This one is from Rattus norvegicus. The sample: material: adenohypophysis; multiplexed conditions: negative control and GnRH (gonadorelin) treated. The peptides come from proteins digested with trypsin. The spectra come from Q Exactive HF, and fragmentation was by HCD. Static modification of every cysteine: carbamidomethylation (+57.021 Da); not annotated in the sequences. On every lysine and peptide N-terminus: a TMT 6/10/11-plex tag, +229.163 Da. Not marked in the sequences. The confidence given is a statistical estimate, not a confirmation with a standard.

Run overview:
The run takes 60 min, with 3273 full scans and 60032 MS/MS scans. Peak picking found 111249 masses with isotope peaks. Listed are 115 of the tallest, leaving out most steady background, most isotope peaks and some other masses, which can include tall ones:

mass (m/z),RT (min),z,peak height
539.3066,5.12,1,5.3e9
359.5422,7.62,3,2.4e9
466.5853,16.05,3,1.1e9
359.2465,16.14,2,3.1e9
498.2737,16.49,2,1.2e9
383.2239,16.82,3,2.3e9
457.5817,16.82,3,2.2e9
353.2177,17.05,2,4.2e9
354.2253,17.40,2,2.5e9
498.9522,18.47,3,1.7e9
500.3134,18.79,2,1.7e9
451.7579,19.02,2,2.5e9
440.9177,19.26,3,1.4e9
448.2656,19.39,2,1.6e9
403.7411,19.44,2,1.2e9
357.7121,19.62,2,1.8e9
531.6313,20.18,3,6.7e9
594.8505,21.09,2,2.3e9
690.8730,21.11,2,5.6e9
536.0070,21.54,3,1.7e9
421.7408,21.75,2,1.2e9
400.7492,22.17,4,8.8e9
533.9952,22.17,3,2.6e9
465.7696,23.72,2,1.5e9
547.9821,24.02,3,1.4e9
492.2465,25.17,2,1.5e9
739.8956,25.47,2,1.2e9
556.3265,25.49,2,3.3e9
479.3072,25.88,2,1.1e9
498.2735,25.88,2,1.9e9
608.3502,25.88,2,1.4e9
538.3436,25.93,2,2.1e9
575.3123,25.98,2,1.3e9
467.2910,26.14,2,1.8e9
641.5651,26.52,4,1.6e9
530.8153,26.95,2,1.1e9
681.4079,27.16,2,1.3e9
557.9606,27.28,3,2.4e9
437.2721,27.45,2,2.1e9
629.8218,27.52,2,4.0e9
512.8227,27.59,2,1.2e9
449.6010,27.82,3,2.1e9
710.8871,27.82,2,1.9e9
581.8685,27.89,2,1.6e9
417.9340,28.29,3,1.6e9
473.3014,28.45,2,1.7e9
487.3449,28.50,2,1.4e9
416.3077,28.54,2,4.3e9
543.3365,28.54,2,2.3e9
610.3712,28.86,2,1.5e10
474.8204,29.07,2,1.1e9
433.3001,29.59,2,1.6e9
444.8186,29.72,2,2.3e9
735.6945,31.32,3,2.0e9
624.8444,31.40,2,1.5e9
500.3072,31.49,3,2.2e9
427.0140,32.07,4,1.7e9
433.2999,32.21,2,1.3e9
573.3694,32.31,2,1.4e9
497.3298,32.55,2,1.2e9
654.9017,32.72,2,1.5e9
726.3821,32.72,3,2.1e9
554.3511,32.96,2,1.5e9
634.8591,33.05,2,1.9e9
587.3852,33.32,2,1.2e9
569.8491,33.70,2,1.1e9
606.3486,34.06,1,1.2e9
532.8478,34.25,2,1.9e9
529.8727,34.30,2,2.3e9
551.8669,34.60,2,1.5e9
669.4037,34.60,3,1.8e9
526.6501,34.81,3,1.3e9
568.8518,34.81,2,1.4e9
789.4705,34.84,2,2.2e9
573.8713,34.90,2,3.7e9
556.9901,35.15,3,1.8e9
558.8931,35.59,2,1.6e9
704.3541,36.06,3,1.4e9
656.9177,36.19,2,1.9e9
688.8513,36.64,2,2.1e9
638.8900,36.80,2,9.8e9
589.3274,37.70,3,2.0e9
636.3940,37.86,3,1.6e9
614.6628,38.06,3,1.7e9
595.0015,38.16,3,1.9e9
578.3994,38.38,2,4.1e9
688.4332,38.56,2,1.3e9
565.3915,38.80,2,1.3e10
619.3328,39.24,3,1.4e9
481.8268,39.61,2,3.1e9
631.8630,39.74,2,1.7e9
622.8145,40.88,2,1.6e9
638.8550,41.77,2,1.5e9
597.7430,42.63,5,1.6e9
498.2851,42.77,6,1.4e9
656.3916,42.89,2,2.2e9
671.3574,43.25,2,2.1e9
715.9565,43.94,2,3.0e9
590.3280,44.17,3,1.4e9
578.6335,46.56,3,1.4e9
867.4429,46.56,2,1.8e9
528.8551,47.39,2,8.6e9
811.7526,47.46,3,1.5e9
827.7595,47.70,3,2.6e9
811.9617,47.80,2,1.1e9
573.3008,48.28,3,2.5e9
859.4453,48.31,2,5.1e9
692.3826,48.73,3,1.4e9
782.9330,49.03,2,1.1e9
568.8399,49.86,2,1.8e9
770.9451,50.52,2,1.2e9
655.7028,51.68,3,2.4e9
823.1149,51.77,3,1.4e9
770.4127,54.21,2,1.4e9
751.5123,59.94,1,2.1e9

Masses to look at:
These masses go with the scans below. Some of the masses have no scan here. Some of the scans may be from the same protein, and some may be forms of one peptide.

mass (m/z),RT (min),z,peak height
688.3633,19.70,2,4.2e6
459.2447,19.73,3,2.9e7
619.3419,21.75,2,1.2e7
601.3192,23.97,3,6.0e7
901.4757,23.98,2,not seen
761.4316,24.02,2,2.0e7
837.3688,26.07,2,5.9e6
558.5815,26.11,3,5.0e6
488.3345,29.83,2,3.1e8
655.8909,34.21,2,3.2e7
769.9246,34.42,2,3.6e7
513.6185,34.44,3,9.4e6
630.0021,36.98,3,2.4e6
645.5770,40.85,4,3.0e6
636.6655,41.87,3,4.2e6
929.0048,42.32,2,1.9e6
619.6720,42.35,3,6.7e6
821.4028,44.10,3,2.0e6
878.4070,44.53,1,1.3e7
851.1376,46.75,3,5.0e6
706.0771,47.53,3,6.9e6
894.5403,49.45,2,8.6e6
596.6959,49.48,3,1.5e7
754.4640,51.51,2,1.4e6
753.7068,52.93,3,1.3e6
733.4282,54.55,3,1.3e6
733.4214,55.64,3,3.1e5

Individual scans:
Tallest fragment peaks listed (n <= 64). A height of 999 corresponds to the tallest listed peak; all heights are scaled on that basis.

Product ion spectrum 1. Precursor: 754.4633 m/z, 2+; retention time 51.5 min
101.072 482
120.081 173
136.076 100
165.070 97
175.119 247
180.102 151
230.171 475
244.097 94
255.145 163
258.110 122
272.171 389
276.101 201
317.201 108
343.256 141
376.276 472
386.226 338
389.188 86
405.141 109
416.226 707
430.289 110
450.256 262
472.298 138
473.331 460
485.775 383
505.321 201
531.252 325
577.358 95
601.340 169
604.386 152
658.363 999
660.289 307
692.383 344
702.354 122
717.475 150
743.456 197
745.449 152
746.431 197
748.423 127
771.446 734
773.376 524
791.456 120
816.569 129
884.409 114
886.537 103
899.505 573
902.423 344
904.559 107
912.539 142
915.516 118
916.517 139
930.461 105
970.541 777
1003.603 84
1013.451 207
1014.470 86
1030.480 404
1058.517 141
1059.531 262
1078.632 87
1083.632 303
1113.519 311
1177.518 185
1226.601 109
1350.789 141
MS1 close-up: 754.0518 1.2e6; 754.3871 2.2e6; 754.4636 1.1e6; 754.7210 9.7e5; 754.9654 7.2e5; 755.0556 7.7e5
Ranked matches:
  SLFDVLVEK: high
Assignments:
120.081 immonium F
230.171 whole tag
317.201 b1
376.276 y1
430.289 b2
505.321 y2
577.358 b3
604.386 y3
692.383 b4
717.475 y4
745.449 prec-H2O^2
791.456 b5
886.537 b6-H2O
1003.603 b7
1078.632 y7

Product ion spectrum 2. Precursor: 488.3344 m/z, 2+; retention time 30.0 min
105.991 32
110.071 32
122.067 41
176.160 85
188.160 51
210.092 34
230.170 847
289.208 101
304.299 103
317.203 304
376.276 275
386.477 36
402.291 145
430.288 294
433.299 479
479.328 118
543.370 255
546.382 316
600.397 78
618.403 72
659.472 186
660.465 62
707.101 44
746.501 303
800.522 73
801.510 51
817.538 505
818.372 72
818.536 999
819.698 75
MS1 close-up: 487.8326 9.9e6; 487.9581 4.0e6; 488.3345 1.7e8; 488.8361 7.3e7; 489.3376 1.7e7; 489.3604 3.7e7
Ranked matches: no confident match

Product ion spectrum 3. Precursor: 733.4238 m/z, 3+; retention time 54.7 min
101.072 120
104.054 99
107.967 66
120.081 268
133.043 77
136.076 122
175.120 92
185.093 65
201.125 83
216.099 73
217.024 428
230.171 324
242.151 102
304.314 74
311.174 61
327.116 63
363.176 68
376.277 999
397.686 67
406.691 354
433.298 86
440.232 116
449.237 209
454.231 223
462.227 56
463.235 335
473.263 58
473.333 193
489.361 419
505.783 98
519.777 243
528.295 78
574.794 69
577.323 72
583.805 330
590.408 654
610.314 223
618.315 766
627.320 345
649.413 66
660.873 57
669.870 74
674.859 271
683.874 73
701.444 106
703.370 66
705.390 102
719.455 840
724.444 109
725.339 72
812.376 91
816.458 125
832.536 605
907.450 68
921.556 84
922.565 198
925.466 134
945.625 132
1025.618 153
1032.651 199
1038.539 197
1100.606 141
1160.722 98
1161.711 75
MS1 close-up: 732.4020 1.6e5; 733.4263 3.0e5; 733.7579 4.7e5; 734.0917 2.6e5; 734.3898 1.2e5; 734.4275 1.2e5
Ranked matches:
  NEHN(deam)SILQSLLETLK: very high
Assignments:
101.072 immonium Q
201.125 internal SI
216.099 internal QS
230.171 whole tag
242.151 internal LQ
363.176 b4^2
376.277 y1
397.686 b5-H2O^2
406.691 b5^2
454.231 b6-H2O^2
463.235 b6^2
473.263 b2
489.361 y2
519.777 b7^2
574.794 b8-H2O^2
583.805 b8^2
590.408 y3
610.314 b3
618.315 b9-H2O^2
627.320 b9^2
674.859 b10-H2O^2
683.874 b10^2
701.444 y4-H2O
719.455 y4
725.339 b4
812.376 b5
832.536 y5
907.450 b6-H2O
925.466 b6
945.625 y6
1032.651 y7
1038.539 b7
1160.722 y8

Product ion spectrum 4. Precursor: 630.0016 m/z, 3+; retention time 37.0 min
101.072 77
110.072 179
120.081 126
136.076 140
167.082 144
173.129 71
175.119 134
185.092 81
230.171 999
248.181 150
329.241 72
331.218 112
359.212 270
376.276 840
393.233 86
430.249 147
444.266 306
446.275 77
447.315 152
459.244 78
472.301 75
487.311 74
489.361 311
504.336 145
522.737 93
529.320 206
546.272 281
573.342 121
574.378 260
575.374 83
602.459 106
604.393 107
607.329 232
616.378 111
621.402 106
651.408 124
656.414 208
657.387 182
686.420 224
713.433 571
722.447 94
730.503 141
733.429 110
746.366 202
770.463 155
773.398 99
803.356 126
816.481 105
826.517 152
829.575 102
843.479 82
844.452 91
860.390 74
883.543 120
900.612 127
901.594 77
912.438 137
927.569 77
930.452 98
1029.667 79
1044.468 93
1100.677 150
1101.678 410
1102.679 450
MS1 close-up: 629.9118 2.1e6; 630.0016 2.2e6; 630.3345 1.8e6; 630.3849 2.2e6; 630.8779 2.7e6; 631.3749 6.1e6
Ranked matches:
  NDSPCGTTIGPILASR: very high
Assignments:
175.119 y1
230.171 whole tag
446.275 y4
459.244 b2
546.272 b3
656.414 y6
713.433 y7
803.356 b5
826.517 y8
860.390 b6
927.569 y9
1044.468 b8-H2O

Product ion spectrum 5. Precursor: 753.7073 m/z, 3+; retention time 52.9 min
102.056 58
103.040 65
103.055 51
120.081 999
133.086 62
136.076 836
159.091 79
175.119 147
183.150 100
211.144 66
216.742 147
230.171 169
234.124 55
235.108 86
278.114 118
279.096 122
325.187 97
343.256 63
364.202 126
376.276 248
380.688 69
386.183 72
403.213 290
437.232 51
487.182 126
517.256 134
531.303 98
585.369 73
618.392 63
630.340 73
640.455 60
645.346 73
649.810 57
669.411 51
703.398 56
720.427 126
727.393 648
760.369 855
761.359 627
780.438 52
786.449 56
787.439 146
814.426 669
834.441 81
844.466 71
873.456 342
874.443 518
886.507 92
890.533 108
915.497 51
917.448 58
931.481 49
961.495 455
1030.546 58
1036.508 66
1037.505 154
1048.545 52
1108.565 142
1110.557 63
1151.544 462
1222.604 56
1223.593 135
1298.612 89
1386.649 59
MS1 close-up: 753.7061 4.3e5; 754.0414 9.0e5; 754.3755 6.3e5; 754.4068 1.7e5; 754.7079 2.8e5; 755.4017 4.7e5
Ranked matches:
  ATENDIYN(deam)FFSPLNPMR: high
Assignments:
102.056 immonium E
120.081 immonium F
136.076 immonium Y
175.119 y1
183.150 internal PL-CO
211.144 internal PL
230.171 whole tag
235.108 internal FS
279.096 internal YN(deam)
325.187 internal PLN
364.202 y6^2
386.183 y3-NH3
403.213 y3
517.256 y4
531.303 b3
630.340 y5
645.346 b4
727.393 y6
760.369 b5
814.426 y7
873.456 b6
961.495 y8
1036.508 b7
1108.565 y9
1151.544 b8
1223.593 y10
1298.612 b9
1386.649 y11

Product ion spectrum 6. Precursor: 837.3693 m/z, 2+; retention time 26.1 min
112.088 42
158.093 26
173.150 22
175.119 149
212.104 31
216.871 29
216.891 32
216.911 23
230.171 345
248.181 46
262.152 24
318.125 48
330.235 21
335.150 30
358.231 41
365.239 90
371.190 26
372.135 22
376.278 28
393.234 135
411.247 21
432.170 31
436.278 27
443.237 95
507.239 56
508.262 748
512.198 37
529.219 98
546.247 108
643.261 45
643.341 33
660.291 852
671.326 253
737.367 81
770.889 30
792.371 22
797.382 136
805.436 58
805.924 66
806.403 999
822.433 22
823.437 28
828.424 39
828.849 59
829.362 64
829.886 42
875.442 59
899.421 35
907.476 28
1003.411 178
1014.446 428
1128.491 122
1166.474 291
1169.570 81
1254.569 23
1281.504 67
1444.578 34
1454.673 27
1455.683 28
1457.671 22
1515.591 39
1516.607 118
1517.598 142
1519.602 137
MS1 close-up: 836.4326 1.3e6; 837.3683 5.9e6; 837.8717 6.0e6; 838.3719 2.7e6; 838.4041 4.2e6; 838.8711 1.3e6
Ranked matches:
  YDYPMDNPNCR: very high
Assignments:
112.088 immonium R-NH3
158.093 y1-NH3
175.119 y1
212.104 internal NP
230.171 whole tag
318.125 y2-NH3
335.150 y2
365.239 a1
372.135 internal PNC
393.234 b1
432.170 y3-NH3
508.262 b2
529.219 y4-NH3
546.247 y4
643.261 y5-NH3
660.291 y5
671.326 b3
828.849 prec-NH3^2
899.421 b5
1003.411 y8
1014.446 b6
1128.491 b7
1166.474 y9
1281.504 y10

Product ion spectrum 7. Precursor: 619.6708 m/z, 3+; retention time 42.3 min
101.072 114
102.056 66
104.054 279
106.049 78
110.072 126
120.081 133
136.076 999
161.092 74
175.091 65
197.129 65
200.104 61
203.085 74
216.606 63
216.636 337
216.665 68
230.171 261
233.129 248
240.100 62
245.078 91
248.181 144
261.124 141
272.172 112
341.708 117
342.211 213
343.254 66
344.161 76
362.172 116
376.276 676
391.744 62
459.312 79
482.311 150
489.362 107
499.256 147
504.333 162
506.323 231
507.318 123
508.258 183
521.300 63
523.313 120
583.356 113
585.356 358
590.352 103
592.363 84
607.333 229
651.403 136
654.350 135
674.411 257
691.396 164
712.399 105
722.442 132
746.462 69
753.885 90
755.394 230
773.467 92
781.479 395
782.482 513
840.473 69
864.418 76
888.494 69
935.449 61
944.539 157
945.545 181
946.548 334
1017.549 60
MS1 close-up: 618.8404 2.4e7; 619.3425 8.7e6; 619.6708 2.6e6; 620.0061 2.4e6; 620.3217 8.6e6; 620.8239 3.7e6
Ranked matches:
  LYPAVDEQETPLPR: very high
Assignments:
101.072 immonium Q
102.056 immonium E
136.076 immonium Y
230.171 whole tag
272.172 y2
343.254 b1
482.311 y4
506.323 b2
583.356 y5
585.356 b3-H2O
674.411 b4
712.399 y6
773.467 b5
840.473 y7
888.494 b6
1017.549 b7

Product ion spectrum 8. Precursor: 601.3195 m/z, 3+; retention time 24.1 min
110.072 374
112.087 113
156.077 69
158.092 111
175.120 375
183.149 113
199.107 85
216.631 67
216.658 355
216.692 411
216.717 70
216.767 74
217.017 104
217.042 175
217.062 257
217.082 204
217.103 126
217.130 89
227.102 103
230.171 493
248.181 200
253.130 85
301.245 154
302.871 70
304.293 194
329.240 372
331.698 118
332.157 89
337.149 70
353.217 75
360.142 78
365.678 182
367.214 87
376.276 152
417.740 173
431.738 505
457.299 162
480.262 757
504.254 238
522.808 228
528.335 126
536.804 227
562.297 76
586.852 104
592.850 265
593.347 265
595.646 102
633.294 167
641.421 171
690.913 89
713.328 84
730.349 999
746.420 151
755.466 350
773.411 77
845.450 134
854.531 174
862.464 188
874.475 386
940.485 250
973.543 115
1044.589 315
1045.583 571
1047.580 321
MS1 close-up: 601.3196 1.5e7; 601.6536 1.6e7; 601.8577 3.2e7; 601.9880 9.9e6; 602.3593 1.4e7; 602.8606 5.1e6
Ranked matches:
  RFEAEPLPENTNR: very high
Assignments:
112.087 immonium R-NH3
158.092 y1-NH3
175.120 y1
230.171 whole tag
331.698 b3^2
365.678 y6^2
367.214 b4^2
431.738 b5^2
480.262 b6^2
504.254 y4
536.804 b7^2
595.646 prec-NH3^3
633.294 y5
713.328 y6-NH3
730.349 y6
862.464 b5
940.485 y8

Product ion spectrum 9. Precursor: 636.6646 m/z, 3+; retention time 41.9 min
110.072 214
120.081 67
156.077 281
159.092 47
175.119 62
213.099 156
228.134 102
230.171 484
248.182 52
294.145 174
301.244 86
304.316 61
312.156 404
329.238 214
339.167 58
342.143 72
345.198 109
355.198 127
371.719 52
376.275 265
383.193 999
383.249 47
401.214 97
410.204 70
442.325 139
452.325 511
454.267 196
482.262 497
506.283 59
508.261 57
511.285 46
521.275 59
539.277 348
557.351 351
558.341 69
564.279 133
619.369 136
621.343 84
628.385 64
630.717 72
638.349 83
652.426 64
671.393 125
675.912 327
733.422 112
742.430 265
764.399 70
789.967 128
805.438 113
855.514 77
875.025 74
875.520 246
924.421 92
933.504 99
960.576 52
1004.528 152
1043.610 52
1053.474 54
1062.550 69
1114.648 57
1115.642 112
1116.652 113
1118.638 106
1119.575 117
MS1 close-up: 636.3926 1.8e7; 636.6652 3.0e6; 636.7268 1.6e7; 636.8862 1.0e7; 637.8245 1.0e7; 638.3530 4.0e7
Ranked matches:
  QAEIAIECSIYPER: high
Assignments:
175.119 y1
230.171 whole tag
401.214 y3
564.279 y4
671.393 b4
742.430 b5
764.399 y6
855.514 b6
924.421 y7
1053.474 y8

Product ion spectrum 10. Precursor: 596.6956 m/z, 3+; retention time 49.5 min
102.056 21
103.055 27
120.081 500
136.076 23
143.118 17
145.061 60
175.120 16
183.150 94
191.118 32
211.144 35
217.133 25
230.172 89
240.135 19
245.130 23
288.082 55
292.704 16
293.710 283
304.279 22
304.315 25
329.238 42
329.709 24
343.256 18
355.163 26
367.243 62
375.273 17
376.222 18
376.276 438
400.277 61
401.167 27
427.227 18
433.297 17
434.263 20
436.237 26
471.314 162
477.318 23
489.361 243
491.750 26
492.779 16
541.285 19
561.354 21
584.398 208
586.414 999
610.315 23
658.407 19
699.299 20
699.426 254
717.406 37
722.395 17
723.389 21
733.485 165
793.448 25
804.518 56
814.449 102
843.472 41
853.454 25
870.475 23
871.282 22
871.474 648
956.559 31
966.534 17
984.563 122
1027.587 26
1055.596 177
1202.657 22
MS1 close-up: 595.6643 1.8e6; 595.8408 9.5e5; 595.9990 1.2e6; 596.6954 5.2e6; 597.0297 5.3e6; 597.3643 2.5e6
Ranked matches:
  VAAIDN(deam)GLAFPLK: very high
Assignments:
120.081 immonium F
183.150 internal PL-CO
211.144 internal PL
217.133 internal FP-CO
230.172 whole tag
245.130 internal FP
288.082 internal DN(deam)G
293.710 y3^2
329.238 b1
367.243 y4^2
376.276 y1
400.277 b2
401.167 internal IDN(deam)G
471.314 b3
489.361 y2
584.398 b4
586.414 y3
699.426 b5
733.485 y4
804.518 y5
814.449 b6
871.474 b7
956.559 a8
984.563 b8
1055.596 b9
1202.657 b10

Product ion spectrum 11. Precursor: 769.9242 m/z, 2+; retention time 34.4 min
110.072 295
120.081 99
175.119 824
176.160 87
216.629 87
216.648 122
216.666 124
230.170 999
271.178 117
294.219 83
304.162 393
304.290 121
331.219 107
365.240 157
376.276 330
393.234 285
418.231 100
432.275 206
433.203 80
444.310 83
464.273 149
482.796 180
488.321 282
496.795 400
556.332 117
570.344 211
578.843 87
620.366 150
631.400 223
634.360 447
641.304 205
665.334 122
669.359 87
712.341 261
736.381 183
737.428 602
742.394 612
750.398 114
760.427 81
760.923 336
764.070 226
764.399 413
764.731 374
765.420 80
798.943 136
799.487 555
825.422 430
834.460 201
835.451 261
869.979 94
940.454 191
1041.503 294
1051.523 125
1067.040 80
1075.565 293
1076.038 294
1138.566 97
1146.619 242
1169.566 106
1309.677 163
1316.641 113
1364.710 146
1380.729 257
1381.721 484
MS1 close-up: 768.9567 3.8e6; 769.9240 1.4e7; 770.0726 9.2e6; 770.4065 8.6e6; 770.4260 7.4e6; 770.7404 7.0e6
Ranked matches:
  YASNAVSESLIR: very high
Assignments:
175.119 y1
230.170 whole tag
271.178 y2-NH3
365.240 a1
393.234 b1
464.273 b2
488.321 y4
665.334 b4
736.381 b5
760.923 prec-H2O^2
835.451 b6
1051.523 b8
1075.565 y10
1138.566 b9
1146.619 y11
1364.710 b11

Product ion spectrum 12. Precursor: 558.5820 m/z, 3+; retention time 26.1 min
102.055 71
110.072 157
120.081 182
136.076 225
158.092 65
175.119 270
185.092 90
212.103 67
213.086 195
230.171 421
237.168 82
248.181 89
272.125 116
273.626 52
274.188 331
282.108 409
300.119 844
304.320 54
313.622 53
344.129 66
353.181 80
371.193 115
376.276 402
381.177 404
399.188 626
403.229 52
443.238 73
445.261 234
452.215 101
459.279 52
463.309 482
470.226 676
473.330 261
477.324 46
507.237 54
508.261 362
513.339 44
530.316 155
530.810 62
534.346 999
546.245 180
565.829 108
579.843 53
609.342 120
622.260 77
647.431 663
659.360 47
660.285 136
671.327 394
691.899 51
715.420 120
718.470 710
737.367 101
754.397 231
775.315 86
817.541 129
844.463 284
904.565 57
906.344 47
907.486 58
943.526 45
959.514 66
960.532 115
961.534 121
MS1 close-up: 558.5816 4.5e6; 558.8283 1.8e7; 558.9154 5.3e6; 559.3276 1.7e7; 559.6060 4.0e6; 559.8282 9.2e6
Same neutral mass as scan 6, at another charge and at about the same time. The peaks in common include that scan's b2, b3, y1, y4 and y5.
Ranked matches:
  YDYPMDNPNCR: high
Assignments:
136.076 immonium Y
158.092 y1-NH3
175.119 y1
230.171 whole tag
273.626 y4^2
508.261 b2
546.245 y4
660.285 y5
671.327 b3
775.315 y6
906.344 y7

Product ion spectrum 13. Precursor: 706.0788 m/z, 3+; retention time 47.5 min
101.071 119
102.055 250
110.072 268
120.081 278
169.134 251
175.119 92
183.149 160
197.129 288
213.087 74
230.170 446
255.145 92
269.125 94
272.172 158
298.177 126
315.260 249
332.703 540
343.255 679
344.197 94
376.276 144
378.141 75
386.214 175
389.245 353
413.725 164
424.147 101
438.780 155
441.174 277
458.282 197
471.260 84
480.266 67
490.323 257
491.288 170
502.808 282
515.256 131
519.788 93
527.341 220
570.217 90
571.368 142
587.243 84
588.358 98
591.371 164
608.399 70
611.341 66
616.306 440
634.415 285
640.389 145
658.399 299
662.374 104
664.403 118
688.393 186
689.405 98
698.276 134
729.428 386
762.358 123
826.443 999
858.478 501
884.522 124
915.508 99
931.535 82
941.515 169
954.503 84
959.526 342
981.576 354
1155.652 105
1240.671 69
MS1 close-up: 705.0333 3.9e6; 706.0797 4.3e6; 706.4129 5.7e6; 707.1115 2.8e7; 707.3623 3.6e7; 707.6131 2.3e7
Ranked matches:
  SPLHLVQMPPVIVETAR: very high
Assignments:
101.071 immonium Q
102.055 immonium E
110.072 immonium H
175.119 y1
230.170 whole tag
332.703 b4^2
389.245 b5^2
438.780 b6^2
491.288 y9^2
502.808 b7^2
527.341 b3
664.403 b4
884.522 y8
981.576 y9
1240.671 y11

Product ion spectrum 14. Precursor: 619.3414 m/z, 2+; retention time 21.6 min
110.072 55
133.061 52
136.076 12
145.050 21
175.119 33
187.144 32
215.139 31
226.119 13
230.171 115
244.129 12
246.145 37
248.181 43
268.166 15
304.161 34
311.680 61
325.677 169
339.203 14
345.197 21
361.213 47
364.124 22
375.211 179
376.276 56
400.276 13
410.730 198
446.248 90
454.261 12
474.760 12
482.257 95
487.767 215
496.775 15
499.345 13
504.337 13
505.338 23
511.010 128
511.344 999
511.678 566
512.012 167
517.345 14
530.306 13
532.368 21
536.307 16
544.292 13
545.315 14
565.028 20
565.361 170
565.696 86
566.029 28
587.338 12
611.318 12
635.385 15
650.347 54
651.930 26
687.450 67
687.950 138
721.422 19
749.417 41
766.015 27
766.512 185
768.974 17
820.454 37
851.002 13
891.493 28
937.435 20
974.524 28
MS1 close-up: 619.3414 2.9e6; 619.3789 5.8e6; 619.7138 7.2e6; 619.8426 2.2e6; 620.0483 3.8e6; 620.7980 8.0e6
Ranked matches:
  DHPAVAATLN: very high
Assignments:
110.072 immonium H
133.061 y1
226.119 internal AAT-H2O
230.171 whole tag
244.129 internal AAT
246.145 y2
268.166 internal PAV
339.203 internal PAVA
345.197 b1
375.211 b5^2
410.730 b6^2
446.248 b7^2
454.261 a2
482.257 b2
487.767 b8-H2O^2
496.775 b8^2
650.347 b4
721.422 a5
749.417 b5
820.454 b6
891.493 b7
974.524 b8-H2O

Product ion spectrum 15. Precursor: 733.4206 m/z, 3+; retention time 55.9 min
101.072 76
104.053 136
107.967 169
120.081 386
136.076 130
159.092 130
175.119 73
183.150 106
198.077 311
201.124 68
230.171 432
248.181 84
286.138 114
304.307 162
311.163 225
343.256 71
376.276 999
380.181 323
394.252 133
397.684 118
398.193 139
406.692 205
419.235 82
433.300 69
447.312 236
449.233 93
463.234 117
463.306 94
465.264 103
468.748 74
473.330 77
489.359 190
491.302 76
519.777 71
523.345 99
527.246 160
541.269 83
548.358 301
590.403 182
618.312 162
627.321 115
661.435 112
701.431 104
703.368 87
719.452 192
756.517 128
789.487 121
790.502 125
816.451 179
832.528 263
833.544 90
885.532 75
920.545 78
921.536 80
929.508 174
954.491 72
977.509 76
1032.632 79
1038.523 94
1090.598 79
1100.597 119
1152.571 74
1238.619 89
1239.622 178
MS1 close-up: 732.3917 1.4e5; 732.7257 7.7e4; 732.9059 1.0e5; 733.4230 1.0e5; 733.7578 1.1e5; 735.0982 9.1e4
The same precursor as scan 3. A modification may sit on another residue here, which would move the fragments between the two sites. Recurring here: that scan's b7^2, b9^2, y1, y2, y3, y4, y5 and y7.
Ranked matches:
  N(deam)EHNSILQSLLETLK: low
  NEHN(deam)SILQSLLETLK: low
Too few site-determining ions to place the modification firmly.
Assignments for the first candidate:
101.072 immonium Q
230.171 whole tag
376.276 y1
397.684 b5-H2O^2
406.692 b5^2
463.234 b6^2
489.359 y2
519.777 b7^2
590.403 y3
618.312 b9-H2O^2
627.321 b9^2
701.431 y4-H2O
719.452 y4
832.528 y5
1032.632 y7
1038.523 b7

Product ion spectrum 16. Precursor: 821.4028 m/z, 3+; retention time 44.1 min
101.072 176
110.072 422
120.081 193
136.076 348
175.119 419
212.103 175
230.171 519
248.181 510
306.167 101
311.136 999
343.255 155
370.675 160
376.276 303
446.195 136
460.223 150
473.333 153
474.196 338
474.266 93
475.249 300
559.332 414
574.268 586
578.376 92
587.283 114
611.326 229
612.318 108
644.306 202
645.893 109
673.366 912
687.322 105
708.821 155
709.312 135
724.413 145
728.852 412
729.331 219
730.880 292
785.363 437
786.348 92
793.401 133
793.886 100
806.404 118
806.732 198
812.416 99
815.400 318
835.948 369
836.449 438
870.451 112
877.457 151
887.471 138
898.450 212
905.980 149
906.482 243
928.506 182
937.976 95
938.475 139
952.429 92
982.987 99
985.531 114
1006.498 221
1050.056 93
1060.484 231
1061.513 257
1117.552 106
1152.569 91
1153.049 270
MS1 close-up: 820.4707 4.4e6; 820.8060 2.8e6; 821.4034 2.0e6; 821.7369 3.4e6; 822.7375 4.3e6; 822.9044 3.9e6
Ranked matches: no peptide assigned

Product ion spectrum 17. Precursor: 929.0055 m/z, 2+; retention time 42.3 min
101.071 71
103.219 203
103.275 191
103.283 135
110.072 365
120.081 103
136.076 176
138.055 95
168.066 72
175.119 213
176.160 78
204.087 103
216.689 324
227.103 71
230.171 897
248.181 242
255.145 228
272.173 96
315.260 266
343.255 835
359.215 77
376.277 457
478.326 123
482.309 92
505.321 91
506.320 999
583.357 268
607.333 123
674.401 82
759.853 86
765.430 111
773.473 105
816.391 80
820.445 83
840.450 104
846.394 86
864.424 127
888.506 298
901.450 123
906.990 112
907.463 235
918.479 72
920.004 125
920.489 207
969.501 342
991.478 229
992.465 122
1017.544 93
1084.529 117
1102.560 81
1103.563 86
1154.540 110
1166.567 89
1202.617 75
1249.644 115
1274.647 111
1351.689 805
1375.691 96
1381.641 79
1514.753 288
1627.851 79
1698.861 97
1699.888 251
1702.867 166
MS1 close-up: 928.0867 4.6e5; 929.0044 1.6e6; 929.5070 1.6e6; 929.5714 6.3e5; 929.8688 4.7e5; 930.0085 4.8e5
Same neutral mass as scan 7, at another charge and at about the same time. Recurring here: that scan's b2, b4, b5, b6, b7, y2, y4 and y5.
Ranked matches:
  LYPAVDEQETPLPR: very high
Assignments:
101.071 immonium Q
136.076 immonium Y
175.119 y1
230.171 whole tag
255.145 y2-NH3
272.173 y2
315.260 a1
343.255 b1
478.326 a2
482.309 y4
506.320 b2
583.357 y5
674.401 b4
773.473 b5
840.450 y7
888.506 b6
920.004 prec-H2O^2
920.489 prec-NH3^2
969.501 y8
1017.544 b7
1084.529 y9
1166.567 y10-NH3
1274.647 b9
1351.689 y12
1375.691 b10
1514.753 y13

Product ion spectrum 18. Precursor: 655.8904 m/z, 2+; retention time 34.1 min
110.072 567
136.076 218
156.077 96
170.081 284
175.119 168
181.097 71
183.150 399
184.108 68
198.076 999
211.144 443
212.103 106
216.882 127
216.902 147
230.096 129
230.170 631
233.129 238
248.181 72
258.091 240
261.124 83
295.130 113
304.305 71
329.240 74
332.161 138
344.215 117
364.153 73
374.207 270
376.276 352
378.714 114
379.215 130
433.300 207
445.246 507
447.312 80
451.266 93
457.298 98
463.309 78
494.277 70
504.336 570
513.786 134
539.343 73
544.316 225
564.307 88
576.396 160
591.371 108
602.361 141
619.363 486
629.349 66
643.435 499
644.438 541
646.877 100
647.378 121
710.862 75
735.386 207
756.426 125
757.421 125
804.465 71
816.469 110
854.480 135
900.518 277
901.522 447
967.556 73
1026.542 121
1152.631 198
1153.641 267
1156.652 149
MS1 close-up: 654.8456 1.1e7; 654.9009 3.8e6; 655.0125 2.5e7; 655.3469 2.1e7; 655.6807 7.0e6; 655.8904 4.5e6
Ranked matches:
  NIYDISK: high
Assignments:
136.076 immonium Y
230.170 whole tag
344.215 b1
376.276 y1
457.298 b2
463.309 y2
576.396 y3
646.877 prec-H2O^2
647.378 prec-NH3^2
735.386 b4
854.480 y5
967.556 y6

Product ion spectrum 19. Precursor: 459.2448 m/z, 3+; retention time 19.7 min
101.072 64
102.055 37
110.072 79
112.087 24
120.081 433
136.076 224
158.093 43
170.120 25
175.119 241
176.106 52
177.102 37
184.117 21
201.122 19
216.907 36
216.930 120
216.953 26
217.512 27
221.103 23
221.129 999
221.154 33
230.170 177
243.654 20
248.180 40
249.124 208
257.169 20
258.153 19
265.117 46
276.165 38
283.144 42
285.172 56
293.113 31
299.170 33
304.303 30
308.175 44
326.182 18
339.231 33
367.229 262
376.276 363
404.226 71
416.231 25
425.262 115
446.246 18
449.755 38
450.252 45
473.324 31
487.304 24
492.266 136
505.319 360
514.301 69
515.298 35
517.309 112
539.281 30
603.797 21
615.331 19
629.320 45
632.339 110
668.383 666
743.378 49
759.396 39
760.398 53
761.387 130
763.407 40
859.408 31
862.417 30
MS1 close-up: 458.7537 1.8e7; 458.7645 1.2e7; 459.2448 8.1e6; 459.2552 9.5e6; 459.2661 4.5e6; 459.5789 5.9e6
Ranked matches:
  HFTEDIQTR: very high
Assignments:
101.072 immonium Q
102.055 immonium E
110.072 immonium H
112.087 immonium R-NH3
120.081 immonium F
158.093 y1-NH3
175.119 y1
184.117 b1^2
230.170 whole tag
258.153 y2-H2O
276.165 y2
299.170 b3-H2O^2
308.175 b3^2
339.231 a1
367.229 b1
404.226 y3
514.301 b2
517.309 y4
632.339 y5
743.378 y6-H2O
761.387 y6
859.408 b5
862.417 y7

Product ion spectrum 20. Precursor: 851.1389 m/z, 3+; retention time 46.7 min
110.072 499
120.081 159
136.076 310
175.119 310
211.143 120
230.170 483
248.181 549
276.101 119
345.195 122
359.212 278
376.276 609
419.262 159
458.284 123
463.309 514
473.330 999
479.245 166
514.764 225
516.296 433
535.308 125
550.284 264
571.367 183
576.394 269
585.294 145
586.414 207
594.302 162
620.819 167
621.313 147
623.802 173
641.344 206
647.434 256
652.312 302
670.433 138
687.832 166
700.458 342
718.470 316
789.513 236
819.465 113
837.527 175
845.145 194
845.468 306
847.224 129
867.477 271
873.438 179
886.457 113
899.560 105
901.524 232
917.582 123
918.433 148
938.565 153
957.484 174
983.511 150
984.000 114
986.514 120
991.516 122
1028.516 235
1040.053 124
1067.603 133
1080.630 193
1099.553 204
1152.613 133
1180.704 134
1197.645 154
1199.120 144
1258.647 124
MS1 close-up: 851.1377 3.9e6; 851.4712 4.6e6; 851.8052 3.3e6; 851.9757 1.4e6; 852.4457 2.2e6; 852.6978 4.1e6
Ranked matches:
  EPVCSALNSAILETHNLPK: very high
Assignments:
110.072 immonium H
230.170 whole tag
359.212 b1
376.276 y1
419.262 y5^2
473.330 y2
586.414 y3
700.458 y4
837.527 y5
845.145 prec-H2O^3
845.468 prec-NH3^3
873.438 b6
938.565 y6
983.511 b16^2
986.514 b7
1040.053 b17^2
1067.603 y7
1180.704 y8
1258.647 b10
Looks chimeric with: NINADEAAAM(ox)GAVYQAAALSK/3 at m/z 851.79, with y2 463.309, y3 576.394, y4 647.434, y5 718.470, b7 957.484, y8 1080.630, b9 1099.553

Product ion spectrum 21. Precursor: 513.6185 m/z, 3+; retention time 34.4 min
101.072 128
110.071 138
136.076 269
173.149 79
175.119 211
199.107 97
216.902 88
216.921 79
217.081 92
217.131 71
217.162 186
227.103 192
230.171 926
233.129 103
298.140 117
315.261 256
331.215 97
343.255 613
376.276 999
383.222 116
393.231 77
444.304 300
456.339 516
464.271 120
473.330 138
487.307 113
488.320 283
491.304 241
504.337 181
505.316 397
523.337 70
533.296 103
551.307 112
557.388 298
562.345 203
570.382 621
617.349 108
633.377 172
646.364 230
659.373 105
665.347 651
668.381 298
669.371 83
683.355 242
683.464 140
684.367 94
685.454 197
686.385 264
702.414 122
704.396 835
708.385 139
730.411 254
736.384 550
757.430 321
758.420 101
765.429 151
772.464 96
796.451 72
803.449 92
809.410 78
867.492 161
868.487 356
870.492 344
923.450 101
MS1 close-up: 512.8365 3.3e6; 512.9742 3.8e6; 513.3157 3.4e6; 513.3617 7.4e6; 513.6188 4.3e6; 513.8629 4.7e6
The same neutral mass as scan 11, in a different charge state and at about the same time. The peaks in common include that scan's b1, b2, b4, b5, y1 and y4.
Ranked matches:
  YASNAVSESLIR: very high
Assignments:
136.076 immonium Y
175.119 y1
230.171 whole tag
393.231 b1
464.271 b2
488.320 y4
533.296 b3-H2O
551.307 b3
665.347 b4
686.385 y6-H2O
704.396 y6
708.385 a5
736.384 b5

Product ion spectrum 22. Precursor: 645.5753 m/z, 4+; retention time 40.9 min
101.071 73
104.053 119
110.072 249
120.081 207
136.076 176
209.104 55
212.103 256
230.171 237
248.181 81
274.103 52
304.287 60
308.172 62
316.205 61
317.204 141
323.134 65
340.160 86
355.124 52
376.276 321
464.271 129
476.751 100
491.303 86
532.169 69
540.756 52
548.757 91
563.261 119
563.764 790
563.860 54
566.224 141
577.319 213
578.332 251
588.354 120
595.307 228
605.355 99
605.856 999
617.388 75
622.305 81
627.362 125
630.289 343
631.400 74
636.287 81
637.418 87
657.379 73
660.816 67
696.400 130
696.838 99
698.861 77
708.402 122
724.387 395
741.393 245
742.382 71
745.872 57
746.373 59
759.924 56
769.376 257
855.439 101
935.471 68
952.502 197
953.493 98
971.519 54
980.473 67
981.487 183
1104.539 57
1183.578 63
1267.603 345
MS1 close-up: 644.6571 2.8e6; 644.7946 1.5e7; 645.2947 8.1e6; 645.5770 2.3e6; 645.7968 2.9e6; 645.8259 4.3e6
Ranked matches:
  SFMISADMAHAVHPNYSDK: very high
Assignments:
104.053 immonium M
110.072 immonium H
120.081 immonium F
136.076 immonium Y
230.171 whole tag
274.103 internal SAD
308.172 internal HAV
317.204 b1
376.276 y1
464.271 b2
476.751 y6^2
491.303 y2
578.332 y3
595.307 b3
660.816 b10^2
698.861 y10^2
708.402 b4
741.393 y4
745.872 b12^2
746.373 b12^2 13C
855.439 y5
935.471 y6-NH3
952.502 y6
953.493 a7
981.487 b7
1183.578 b9

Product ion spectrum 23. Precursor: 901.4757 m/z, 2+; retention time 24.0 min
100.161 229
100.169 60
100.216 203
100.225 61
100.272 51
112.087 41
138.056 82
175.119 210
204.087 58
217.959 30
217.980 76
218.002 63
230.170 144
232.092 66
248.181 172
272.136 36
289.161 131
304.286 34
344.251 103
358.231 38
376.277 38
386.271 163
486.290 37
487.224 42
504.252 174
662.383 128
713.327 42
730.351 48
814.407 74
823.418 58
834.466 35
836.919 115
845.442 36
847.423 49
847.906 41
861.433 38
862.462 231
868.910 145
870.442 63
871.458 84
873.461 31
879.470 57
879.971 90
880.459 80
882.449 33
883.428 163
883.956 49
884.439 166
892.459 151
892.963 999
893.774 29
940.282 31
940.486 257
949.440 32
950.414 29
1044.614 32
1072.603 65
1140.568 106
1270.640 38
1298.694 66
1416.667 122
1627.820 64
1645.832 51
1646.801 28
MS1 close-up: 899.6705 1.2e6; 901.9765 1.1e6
The same neutral mass as scan 8, at another charge and at about the same time. The peaks in common include that scan's b5, y1, y4, y6 and y8.
Ranked matches:
  RFEAEPLPENTNR: very high
Assignments:
112.087 immonium R-NH3
175.119 y1
230.170 whole tag
272.136 y2-NH3
289.161 y2
386.271 b1
487.224 y4-NH3
504.252 y4
662.383 b3
713.327 y6-NH3
730.351 y6
814.407 b12^2
834.466 a5
845.442 b5-NH3
862.462 b5
892.459 prec-H2O^2
892.963 prec-NH3^2
940.486 y8
1072.603 b7
1140.568 y10
1298.694 b9
1416.667 y12
1627.820 b12

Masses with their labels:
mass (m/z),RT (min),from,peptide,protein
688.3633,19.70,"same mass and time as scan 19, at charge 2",HFTEDIQTR,Srpk2
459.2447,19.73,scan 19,HFTEDIQTR,Srpk2
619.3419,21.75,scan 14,DHPAVAATLN,Klc1 (or a close relative)
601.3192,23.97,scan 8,RFEAEPLPENTNR,Pi4k2a
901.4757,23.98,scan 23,RFEAEPLPENTNR,Pi4k2a
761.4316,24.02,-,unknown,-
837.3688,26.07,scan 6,YDYPMDNPNCR,Pi4k2a
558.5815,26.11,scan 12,YDYPMDNPNCR,Pi4k2a
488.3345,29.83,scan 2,unknown,-
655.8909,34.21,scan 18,NIYDISK,Mta1
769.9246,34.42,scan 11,YASNAVSESLIR,Dnpep
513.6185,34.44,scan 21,YASNAVSESLIR,Dnpep
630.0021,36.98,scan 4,NDSPCGTTIGPILASR,Dnpep
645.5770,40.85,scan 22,SFMISADMAHAVHPNYSDK,Dnpep
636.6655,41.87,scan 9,QAEIAIECSIYPER,Pi4k2a
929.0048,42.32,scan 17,LYPAVDEQETPLPR,Ranbp9
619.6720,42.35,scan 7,LYPAVDEQETPLPR,Ranbp9
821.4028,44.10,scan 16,unknown,-
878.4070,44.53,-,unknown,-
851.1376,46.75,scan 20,EPVCSALNSAILETHNLPK,Ranbp9
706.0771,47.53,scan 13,SPLHLVQMPPVIVETAR,Pi4k2a
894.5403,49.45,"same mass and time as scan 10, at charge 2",VAAIDN(deam)GLAFPLK,Pi4k2a
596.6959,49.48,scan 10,VAAIDN(deam)GLAFPLK,Pi4k2a
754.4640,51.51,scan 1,SLFDVLVEK,Srpk2
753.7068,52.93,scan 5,ATENDIYN(deam)FFSPLNPMR,Hnrnph2
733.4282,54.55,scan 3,NEHN(deam)SILQSLLETLK,Klc1
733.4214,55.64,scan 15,N(deam)EHNSILQSLLETLK (site uncertain),Klc1

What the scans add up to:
- Scans 1 and 19: 2 peptides of non-specific serine/threonine protein kinase (Srpk2, A0A8I6GM61). These scans cover residues 699-707 and 799-807 of its 847 residues.
- Scans 3, 14 and 15: 2 peptides of Kinesin light chain 1 (Klc1, P37285). These scans cover residues 40-54 and 292-301 of its 560 residues. 1 of the peptides could also come from a close relative.
- Scans 4, 11, 21 and 22: 3 peptides of Aspartyl aminopeptidase (Dnpep, A6JW17). These scans cover residues 345-363, 386-397 and 414-429 of its 480 residues.
- Scans 6, 8, 9, 10, 12, 13 and 23: 5 peptides of Phosphatidylinositol 4-kinase type 2-alpha (Pi4k2a, Q99M64). These scans cover residues 115-128, 275-287, 317-327, 341-353 and 438-454 of its 478 residues.
- Scans 7, 17 and 20: 2 peptides of RAN binding protein 9 (Ranbp9, A0A8I5Y176). These scans cover residues 135-148 and 655-673 of its 709 residues.